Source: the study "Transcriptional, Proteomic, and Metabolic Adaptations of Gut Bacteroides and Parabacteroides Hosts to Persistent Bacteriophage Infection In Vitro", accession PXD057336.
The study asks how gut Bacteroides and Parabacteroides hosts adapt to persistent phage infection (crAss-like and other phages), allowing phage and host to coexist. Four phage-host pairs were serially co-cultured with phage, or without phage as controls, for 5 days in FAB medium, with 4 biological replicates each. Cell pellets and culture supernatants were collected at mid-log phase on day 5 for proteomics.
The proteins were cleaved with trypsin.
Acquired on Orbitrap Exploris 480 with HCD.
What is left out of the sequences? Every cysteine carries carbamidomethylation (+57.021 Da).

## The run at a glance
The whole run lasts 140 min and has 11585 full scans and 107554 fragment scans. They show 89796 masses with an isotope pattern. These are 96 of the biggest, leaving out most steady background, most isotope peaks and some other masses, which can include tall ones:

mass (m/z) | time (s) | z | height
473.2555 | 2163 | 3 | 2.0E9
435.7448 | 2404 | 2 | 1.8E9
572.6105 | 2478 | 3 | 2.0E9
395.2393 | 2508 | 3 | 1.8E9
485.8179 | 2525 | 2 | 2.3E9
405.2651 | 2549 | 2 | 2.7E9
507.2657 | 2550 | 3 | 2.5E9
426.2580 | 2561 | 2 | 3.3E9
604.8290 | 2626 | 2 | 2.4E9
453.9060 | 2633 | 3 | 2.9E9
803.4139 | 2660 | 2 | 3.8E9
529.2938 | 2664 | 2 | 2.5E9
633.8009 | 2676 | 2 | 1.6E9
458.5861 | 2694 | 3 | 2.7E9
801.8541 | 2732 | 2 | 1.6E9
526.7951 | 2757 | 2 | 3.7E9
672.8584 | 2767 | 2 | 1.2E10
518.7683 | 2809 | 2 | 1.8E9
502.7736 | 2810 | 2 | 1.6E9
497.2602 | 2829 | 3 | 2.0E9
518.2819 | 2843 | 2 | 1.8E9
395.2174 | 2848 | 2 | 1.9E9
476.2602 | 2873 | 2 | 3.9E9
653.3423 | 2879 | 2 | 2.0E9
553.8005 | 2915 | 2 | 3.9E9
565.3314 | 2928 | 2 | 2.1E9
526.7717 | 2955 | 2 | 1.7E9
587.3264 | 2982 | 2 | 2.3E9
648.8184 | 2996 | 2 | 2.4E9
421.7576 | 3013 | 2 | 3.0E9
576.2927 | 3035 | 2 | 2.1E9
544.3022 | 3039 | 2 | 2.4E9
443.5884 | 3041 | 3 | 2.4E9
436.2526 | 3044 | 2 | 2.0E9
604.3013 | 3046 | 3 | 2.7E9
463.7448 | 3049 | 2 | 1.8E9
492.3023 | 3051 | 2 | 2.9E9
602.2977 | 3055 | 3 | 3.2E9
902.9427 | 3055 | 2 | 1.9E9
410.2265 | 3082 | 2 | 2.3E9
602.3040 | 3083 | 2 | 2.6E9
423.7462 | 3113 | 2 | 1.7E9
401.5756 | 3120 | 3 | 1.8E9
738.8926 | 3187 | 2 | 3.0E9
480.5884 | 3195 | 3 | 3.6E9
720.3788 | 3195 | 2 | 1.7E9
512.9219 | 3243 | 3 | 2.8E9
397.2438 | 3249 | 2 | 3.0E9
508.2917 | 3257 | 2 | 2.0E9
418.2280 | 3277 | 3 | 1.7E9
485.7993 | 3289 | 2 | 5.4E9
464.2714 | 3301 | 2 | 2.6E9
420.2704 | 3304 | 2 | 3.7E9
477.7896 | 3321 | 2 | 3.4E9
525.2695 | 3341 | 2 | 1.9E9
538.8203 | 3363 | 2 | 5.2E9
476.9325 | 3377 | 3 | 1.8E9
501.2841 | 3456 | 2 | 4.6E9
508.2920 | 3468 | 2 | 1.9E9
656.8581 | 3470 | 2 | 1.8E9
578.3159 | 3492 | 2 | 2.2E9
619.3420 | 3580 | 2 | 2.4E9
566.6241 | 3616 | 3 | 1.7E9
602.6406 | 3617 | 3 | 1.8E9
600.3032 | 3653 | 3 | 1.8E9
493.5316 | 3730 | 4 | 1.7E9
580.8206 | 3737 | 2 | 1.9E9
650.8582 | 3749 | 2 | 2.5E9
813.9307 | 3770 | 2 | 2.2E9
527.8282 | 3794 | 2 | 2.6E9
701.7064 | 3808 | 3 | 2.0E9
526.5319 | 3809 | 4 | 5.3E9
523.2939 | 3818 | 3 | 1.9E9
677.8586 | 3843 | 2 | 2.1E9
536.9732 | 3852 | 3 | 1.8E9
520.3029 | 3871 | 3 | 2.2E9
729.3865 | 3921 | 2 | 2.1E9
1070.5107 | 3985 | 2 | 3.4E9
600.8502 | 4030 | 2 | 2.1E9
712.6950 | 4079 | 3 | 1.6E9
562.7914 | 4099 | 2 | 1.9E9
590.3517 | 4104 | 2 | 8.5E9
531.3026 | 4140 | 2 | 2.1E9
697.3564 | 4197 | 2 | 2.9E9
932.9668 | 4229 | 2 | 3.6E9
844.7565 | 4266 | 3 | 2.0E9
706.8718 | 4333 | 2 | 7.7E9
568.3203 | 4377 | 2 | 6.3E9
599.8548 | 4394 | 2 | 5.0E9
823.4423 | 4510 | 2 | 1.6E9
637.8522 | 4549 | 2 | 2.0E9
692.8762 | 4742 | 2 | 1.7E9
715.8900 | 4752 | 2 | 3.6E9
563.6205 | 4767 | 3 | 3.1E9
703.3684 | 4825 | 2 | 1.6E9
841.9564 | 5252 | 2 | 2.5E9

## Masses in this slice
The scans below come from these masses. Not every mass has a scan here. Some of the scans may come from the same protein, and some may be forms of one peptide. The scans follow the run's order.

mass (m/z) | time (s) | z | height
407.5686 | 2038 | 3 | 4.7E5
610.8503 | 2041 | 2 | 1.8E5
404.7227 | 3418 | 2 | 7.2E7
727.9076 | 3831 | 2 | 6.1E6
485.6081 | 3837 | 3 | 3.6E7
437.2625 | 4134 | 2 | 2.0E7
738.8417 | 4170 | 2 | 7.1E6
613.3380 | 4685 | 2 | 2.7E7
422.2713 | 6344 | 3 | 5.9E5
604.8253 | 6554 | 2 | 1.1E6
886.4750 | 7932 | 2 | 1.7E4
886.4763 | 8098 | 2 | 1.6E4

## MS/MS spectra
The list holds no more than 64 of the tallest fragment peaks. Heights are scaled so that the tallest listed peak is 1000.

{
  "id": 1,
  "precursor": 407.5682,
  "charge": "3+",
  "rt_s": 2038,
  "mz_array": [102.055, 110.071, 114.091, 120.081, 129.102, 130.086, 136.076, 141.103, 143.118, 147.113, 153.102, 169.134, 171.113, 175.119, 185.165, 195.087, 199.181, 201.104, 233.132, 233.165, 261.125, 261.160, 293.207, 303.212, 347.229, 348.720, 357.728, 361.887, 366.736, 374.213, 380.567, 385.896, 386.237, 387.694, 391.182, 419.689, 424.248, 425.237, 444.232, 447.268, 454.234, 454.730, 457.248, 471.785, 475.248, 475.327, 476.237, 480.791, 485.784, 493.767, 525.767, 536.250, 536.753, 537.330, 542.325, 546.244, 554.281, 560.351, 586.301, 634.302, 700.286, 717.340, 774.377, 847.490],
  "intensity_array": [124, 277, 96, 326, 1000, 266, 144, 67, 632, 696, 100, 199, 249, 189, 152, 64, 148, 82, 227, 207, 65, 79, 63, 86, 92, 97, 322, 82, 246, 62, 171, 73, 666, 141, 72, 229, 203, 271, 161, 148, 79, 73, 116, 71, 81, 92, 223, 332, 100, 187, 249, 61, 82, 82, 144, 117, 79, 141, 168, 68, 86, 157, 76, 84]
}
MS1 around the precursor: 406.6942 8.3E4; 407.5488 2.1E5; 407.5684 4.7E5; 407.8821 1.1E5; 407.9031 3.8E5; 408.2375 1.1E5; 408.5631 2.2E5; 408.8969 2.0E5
Candidate sequences: {"M(+15.99)IIDEKKTVK": "secure"}
Protein: AMP nucleosidase (DW712_12645, A0A139KR94, Bacteroides intestinalis)
Peak identities:
imm(E)	102.055
y1-H2O	129.102
y1-NH3	130.086
y1	147.113
a2	233.132
b2	261.125
y5-H2O^2+	293.207
y3	347.229
y6-H2O^2+	357.728
y6^2+	366.736
b3	374.213
precursor-CH4SO^3+	386.237
y7^2+	424.248
b4-CH4SO	425.237
y8-H2O^2+	471.785
y4	475.327
y8^2+	480.791
y9^2+	537.330
b5-CH4SO	554.281
y7	847.490

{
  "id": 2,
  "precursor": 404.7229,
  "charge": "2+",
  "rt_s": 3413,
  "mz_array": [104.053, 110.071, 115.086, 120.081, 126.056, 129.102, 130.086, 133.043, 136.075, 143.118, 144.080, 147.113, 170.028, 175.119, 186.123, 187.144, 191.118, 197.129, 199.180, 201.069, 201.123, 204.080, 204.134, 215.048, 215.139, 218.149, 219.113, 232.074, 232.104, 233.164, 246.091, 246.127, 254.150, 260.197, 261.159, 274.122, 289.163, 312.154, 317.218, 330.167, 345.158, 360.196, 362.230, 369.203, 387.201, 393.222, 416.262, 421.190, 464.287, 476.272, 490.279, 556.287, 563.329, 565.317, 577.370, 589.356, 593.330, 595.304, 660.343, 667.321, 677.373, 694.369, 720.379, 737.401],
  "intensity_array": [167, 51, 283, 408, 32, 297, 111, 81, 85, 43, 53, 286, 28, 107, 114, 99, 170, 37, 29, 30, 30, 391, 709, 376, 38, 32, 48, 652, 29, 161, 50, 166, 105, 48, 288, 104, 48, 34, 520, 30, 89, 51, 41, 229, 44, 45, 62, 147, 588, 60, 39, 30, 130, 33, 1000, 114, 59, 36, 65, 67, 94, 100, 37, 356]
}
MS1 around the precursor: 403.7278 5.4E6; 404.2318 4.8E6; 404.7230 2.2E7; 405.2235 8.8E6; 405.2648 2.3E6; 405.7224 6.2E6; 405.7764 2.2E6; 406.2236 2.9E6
Candidate sequences: {"ACLFLGK": "secure"}
Protein: AMP nucleosidase (DW712_12645, A0A139KR94, Bacteroides intestinalis)
Peak identities:
imm(F)	120.081
y1-H2O	129.102
y1-NH3	130.086
imm(C(cam))	133.043
y1	147.113
y2-H2O	186.123
a2	204.080
y2	204.134
b2	232.074
internal LF-CO	233.164
internal CL-CO	246.127
internal LF	261.159
internal CL	274.122
y3	317.218
b3	345.158
y6^2+	369.203
internal CLF	421.190
y4	464.287
y5	577.370
y6-NH3	720.379
y6	737.401

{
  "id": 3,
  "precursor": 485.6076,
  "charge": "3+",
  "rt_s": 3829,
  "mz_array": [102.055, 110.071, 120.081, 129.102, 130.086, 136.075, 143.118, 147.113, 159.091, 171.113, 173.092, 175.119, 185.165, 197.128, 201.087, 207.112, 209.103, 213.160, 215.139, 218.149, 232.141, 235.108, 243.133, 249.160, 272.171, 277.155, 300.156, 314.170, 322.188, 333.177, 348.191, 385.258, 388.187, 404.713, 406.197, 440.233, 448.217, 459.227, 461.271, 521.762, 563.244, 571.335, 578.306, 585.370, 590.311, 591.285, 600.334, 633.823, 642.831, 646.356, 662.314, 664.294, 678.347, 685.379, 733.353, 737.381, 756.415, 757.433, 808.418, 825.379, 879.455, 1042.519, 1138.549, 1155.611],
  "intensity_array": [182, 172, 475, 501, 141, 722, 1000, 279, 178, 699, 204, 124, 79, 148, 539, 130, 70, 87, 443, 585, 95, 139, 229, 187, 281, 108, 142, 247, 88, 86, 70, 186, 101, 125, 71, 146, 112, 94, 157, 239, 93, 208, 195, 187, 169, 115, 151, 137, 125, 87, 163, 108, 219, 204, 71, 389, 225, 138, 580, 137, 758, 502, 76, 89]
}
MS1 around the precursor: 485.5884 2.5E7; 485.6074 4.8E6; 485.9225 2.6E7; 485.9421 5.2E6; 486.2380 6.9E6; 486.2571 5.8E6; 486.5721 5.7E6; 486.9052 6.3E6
Candidate sequences: {"TKQEIVANWLPR": "probable"}
Protein: AMP nucleosidase (DW712_12645, A0A139KR94, Bacteroides intestinalis)
Peak identities:
imm(E)	102.055
imm(W)	159.091
y1	175.119
y2	272.171
y3	385.258
y4	571.335
b5	600.334
y5	685.379
y6	756.415
Probably mixed in: VAELYAAFEKDAK (3+), giving y1 147.113, b2 171.113, y2 218.149, b3 300.156, y3 333.177, y4 461.271, y5 590.311, y6 737.381, y7 808.418, y8 879.455, y9 1042.519, y10 1155.611

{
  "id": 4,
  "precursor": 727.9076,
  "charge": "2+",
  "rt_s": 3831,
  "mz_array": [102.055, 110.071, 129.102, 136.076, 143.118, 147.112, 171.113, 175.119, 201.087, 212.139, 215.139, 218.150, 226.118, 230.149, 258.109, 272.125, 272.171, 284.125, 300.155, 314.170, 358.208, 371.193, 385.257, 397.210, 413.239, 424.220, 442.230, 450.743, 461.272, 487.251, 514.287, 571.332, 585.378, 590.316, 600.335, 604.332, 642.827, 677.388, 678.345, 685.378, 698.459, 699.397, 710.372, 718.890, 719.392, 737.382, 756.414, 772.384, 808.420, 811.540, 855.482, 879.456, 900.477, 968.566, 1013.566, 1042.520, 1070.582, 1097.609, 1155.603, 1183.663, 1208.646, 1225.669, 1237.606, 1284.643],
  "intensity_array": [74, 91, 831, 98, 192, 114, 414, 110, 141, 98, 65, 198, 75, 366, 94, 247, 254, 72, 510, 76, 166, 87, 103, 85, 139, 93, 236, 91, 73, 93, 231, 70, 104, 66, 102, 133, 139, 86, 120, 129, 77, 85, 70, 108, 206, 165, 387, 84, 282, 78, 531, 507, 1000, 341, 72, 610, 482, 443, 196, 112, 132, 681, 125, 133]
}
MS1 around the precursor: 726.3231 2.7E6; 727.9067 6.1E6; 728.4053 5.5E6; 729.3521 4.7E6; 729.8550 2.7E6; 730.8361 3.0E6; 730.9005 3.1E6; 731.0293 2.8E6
The same neutral mass as scan 3, at another charge and at about the same time. Shared peaks include that scan's b5, y1, y2, y3, y4, y5 and y6.
Candidate sequences: {"TKQEIVANWLPR": "secure"}
Protein: AMP nucleosidase (DW712_12645, A0A139KR94, Bacteroides intestinalis)
Peak identities:
imm(E)	102.055
y1	175.119
b2-H2O	212.139
b2	230.149
y2	272.171
b3	358.208
internal QEI	371.193
y3	385.257
b4	487.251
y4	571.332
b5	600.335
y10-H2O^2+	604.332
y11^2+	677.388
y5	685.378
b6	699.397
precursor-NH3^2+	719.392
y6	756.414
y7	855.482
y8	968.566
y9	1097.609
y10-NH3	1208.646
y10	1225.669
Probably mixed in: VAELYAAFEKDAK (2+), giving y1 147.112, b2 171.113, y2 218.150, b3 300.155, b4 413.239, y4 461.272, y5 590.316, y6 737.382, y7 808.420, y8 879.456, y9 1042.520, y10 1155.603, b11 1237.606, y11 1284.643

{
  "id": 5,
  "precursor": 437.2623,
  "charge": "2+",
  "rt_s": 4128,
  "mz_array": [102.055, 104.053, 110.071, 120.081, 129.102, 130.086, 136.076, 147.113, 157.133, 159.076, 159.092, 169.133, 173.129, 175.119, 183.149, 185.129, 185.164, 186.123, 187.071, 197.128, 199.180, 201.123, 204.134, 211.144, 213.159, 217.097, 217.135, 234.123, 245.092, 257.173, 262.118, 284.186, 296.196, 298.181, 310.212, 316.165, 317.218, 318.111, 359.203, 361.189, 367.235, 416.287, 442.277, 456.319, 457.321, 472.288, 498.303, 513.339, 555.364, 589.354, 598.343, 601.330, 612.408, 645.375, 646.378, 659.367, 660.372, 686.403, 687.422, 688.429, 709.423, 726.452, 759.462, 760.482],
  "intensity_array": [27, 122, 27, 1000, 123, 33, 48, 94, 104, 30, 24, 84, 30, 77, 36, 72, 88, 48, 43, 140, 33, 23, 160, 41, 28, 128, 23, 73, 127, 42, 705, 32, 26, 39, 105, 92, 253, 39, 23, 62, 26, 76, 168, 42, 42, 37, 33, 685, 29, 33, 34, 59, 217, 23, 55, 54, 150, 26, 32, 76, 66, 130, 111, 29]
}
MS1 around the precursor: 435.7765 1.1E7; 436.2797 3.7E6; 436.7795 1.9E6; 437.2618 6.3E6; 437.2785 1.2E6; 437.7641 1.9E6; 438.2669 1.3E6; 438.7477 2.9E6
Candidate sequences: {"FNVPVLGK": "secure"}
Protein: AMP nucleosidase (DW712_12645, A0A139KR94, Bacteroides intestinalis)
Peak identities:
imm(F)	120.081
y1-H2O	129.102
y1-NH3	130.086
y1	147.113
internal VP-CO	169.133
internal VL-CO	185.164
y2-H2O	186.123
internal VP	197.128
y2	204.134
internal VL	213.159
a2	234.123
b2-NH3	245.092
y5^2+	257.173
b2	262.118
internal VPV	296.196
internal PVL	310.212
y3	317.218
b3	361.189
internal PVLG	367.235
y4	416.287
y5	513.339
y6	612.408
y7-NH3	709.423
y7	726.452

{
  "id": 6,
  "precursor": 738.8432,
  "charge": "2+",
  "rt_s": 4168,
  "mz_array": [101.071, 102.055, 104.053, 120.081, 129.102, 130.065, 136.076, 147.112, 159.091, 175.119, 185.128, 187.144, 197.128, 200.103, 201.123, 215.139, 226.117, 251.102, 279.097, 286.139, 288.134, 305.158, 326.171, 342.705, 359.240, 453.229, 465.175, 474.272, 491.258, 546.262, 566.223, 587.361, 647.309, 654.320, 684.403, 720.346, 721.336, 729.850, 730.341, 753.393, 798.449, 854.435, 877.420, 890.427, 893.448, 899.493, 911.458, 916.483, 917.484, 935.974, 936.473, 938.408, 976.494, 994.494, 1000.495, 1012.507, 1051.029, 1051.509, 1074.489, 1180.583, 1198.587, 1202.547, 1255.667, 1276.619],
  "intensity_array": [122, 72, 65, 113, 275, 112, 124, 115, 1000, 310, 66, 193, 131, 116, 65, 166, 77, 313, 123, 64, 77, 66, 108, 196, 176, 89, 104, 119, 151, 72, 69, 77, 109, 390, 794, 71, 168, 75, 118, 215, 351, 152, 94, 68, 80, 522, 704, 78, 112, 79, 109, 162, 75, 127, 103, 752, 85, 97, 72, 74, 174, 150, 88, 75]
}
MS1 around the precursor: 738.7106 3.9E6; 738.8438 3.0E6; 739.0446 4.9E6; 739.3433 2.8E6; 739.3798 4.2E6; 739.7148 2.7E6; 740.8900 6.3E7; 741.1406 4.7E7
Candidate sequences: {"DYWTGTVYTTNR": "secure"}
Protein: AMP nucleosidase (DW712_12645, A0A139KR94, Bacteroides intestinalis)
Peak identities:
imm(Y)	136.076
imm(W)	159.091
y1	175.119
internal TV	201.123
a2	251.102
b2	279.097
internal WT	288.134
b3	465.175
y4	491.258
b4	566.223
y5	654.320
y6	753.393
y7	854.435
y8-H2O	893.448
y8	911.458
y9-H2O	994.494
y9	1012.507
y10-H2O	1180.583
y10	1198.587
Probably mixed in: ITENQMNKDQITNPLDAIR (3+), giving b2 215.139, y3 359.240, y6 684.403, y7 798.449, y8 899.493, b9 1074.489, b10 1202.547, y11 1255.667

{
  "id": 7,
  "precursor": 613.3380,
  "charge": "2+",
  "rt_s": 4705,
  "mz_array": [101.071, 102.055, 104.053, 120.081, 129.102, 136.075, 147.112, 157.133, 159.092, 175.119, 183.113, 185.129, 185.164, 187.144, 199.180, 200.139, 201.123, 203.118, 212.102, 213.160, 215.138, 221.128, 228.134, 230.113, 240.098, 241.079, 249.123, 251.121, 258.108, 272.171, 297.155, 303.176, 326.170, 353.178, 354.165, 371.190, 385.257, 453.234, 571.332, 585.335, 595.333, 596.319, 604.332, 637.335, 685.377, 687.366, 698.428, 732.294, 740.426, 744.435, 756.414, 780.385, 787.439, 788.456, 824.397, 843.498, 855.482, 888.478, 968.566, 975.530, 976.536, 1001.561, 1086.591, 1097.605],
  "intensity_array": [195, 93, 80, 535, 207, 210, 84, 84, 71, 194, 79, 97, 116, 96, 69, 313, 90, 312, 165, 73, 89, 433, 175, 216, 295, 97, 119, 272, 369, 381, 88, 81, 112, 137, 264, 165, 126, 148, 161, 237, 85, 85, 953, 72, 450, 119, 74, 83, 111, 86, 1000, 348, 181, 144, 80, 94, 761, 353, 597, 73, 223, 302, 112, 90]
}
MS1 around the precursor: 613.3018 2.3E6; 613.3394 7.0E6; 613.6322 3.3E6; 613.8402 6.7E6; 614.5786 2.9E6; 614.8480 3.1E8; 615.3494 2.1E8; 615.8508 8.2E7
Compared with scan 4, the neutral mass is about 229.14 Da lighter. Shared peaks include that scan's y2, y3, y4, y5, y6, y7, y8 and y9. Moved by the same mass: scan 4's b4 to 258.108 (b2 here), b5 to 371.190 (b3 here).
Candidate sequences: {"QEIVANWLPR": "secure"}
Protein: AMP nucleosidase (DW712_12645, A0A139KR94, Bacteroides intestinalis)
Peak identities:
a1	101.071
imm(E)	102.055
imm(W)	159.092
y1	175.119
internal IV-CO	185.164
internal IV	213.160
a2	230.113
b2-H2O	240.098
b2-NH3	241.079
b2	258.108
y2	272.171
b3-H2O	353.178
b3-NH3	354.165
b3	371.190
y3	385.257
b4-NH3	453.234
y4	571.332
precursor-H2O^2+	604.332
b6-H2O	637.335
y5	685.377
y6	756.414
b7-NH3	824.397
y7	855.482
y8	968.566
y9	1097.605

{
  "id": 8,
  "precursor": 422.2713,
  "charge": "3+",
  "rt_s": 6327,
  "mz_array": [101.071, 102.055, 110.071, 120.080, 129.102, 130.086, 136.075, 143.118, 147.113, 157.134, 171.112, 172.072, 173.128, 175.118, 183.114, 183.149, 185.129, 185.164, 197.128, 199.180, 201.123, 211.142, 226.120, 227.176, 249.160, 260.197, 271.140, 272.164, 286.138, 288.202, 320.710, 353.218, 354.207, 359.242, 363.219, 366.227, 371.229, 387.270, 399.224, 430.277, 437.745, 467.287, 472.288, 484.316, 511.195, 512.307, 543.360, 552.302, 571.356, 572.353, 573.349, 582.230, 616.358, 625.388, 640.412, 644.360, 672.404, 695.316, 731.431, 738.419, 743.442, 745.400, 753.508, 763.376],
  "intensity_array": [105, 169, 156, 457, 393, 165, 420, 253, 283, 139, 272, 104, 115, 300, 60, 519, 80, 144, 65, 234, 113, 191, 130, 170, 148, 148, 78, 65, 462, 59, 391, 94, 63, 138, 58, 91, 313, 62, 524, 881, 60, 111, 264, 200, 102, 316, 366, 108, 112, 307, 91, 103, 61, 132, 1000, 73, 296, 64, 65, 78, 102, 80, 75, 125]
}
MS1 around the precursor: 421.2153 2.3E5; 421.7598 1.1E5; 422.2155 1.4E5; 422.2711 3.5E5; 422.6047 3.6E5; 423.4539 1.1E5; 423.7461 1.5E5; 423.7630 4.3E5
Candidate sequences: {"IGDLILPIAAIR": "favoured", "LGDLILPIAAIR": "outside chance"}
These differ only by I and L, which have the same mass.
Protein: AMP nucleosidase (DW712_12645, A0A139KR94, Bacteroides intestinalis)
Peak identities, assuming the first:
a2	143.118
internal IA-CO	157.134
b2	171.112
y1	175.118
internal LP-CO	183.149
internal IA	185.129
internal LI-CO	199.180
internal LP	211.142
internal LI	227.176
b3	286.138
y2	288.202
y6^2+	320.710
internal PIAA	353.218
y3	359.242
a4	371.229
b4	399.224
y4	430.277
a5	484.316
b5	512.307
y5	543.360
b6	625.388
y6	640.412

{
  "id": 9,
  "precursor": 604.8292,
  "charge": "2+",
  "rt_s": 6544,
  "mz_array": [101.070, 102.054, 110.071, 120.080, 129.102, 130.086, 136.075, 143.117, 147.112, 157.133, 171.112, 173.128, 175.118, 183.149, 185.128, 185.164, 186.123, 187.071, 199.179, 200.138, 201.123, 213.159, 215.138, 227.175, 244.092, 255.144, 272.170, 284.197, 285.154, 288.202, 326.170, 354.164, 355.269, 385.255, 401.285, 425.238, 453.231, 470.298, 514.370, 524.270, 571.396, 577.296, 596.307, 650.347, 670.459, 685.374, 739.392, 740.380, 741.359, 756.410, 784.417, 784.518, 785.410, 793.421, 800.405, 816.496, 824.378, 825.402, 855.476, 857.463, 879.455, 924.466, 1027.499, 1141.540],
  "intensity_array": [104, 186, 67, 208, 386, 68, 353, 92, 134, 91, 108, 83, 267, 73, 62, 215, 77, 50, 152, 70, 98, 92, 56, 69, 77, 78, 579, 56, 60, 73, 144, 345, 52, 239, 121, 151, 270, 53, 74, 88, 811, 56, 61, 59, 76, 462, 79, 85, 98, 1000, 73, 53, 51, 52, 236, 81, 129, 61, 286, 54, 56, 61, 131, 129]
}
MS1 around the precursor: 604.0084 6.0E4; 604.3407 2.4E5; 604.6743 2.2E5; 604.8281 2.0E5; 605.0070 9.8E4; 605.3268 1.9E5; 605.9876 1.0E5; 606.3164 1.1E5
Compared with scan 7, the neutral mass is about 17.02 Da lighter. Recurring here: scan 7's y1, y2, y3, y5, y6 and y7. Shifted by that mass: that scan's b3 to 354.164.
Candidate sequences: {"(-17.03)-QEIVANWLPR": "probable"}
Protein: AMP nucleosidase (DW712_12645, A0A139KR94, Bacteroides intestinalis)
Peak identities:
imm(Q)	101.070
imm(E)	102.054
internal VA-CO	143.117
internal VA	171.112
y1	175.118
internal IV-CO	185.164
internal IV	213.159
y2-NH3	255.144
y2	272.170
internal IVA	284.197
internal VAN	285.154
a3	326.170
b3	354.164
y3	385.255
a4	425.238
b4	453.231
b5	524.270
precursor-NH3^2+	596.307
y5	685.374
y6-NH3	739.392
y6	756.410
y7	855.476
Probably mixed in: KLLDQGEAGDNVGLLLR (3+), giving y2 288.202, b3 355.269, y3 401.285, b4 470.298, y4 514.370, y6 670.459, b7 784.417, b10 1027.499, b11 1141.540

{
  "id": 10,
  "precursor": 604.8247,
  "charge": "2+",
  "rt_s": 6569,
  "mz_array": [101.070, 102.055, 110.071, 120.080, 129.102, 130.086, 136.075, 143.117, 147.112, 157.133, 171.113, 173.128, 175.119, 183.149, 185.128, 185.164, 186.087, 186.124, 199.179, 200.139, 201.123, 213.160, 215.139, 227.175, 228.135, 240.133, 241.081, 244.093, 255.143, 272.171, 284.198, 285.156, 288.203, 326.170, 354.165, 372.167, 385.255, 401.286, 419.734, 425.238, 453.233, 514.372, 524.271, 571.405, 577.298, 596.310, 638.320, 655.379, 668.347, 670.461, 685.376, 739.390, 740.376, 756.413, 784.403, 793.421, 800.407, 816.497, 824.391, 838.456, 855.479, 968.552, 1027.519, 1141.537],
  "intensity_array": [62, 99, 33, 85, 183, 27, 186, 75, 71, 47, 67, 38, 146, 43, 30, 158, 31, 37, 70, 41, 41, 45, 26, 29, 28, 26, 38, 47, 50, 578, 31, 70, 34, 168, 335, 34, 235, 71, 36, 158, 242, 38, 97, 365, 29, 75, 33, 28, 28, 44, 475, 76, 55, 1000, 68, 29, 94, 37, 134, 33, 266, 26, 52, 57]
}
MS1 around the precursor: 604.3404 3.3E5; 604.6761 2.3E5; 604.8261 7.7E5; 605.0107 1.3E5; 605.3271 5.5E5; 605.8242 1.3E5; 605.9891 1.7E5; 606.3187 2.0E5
The same precursor as scan 9 and at about the same time. Shared peaks include that scan's b4, b5, y1, y2, y3, y5, y6 and y7.
Candidate sequences: {"(-17.03)-QEIVANWLPR": "secure"}
Protein: AMP nucleosidase (DW712_12645, A0A139KR94, Bacteroides intestinalis)
Peak identities:
imm(Q)	101.070
imm(E)	102.055
internal VA-CO	143.117
internal VA	171.113
y1	175.119
internal IV-CO	185.164
internal AN	186.087
internal IV	213.160
b2	241.081
y2-NH3	255.143
y2	272.171
internal IVA	284.198
internal VAN	285.156
a3	326.170
b3	354.165
internal ANW	372.167
y3	385.255
y7-NH3^2+	419.734
a4	425.238
b4	453.233
b5	524.271
precursor-NH3^2+	596.310
y5-NH3	668.347
y5	685.376
y6-NH3	739.390
y6	756.413
b7	824.391
y7-NH3	838.456
y7	855.479
Probably mixed in: KLLDQGEAGDNVGLLLR (3+), giving y2 288.203, y3 401.286, y4 514.372, b6 655.379, y6 670.461

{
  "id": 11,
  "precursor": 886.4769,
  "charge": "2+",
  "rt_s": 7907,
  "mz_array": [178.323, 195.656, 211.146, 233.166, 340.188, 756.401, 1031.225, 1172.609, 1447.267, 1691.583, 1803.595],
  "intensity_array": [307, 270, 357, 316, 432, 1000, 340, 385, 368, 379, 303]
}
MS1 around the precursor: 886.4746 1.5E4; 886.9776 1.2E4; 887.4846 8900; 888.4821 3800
Candidate sequences: not identified

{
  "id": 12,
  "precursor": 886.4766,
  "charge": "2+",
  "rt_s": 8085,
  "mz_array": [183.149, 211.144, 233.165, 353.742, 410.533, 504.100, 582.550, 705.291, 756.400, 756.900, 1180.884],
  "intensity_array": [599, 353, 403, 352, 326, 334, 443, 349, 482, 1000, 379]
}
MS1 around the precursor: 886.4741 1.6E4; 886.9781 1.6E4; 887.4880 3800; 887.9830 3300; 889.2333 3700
Candidate sequences: unknown

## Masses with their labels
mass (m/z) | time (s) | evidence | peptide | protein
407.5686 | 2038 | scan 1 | M(+15.99)IIDEKKTVK | AMP nucleosidase (A0A139KR94)
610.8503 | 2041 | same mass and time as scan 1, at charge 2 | M(+15.99)IIDEKKTVK | AMP nucleosidase (A0A139KR94)
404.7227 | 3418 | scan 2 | ACLFLGK | AMP nucleosidase (A0A139KR94)
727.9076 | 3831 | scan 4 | TKQEIVANWLPR | AMP nucleosidase (A0A139KR94)
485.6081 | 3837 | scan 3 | TKQEIVANWLPR | AMP nucleosidase (A0A139KR94)
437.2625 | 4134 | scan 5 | FNVPVLGK | AMP nucleosidase (A0A139KR94)
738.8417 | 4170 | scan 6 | DYWTGTVYTTNR | AMP nucleosidase (A0A139KR94)
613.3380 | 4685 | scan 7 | QEIVANWLPR | AMP nucleosidase (A0A139KR94)
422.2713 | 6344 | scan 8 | IGDLILPIAAIR (I or L uncertain) | AMP nucleosidase (A0A139KR94)
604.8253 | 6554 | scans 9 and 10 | (-17.03)-QEIVANWLPR | AMP nucleosidase (A0A139KR94)
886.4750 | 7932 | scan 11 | unknown | -
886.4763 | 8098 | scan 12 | unknown | -

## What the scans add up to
- Scans 1, 2, 3, 4, 5, 6, 7, 8, 9 and 10: 7 peptides of AMP nucleosidase (DW712_12645, A0A139KR94, Bacteroides intestinalis). These scans cover residues 3-14, 43-50, 88-94, 104-115, 150-161 and 243-252 of its 258 residues.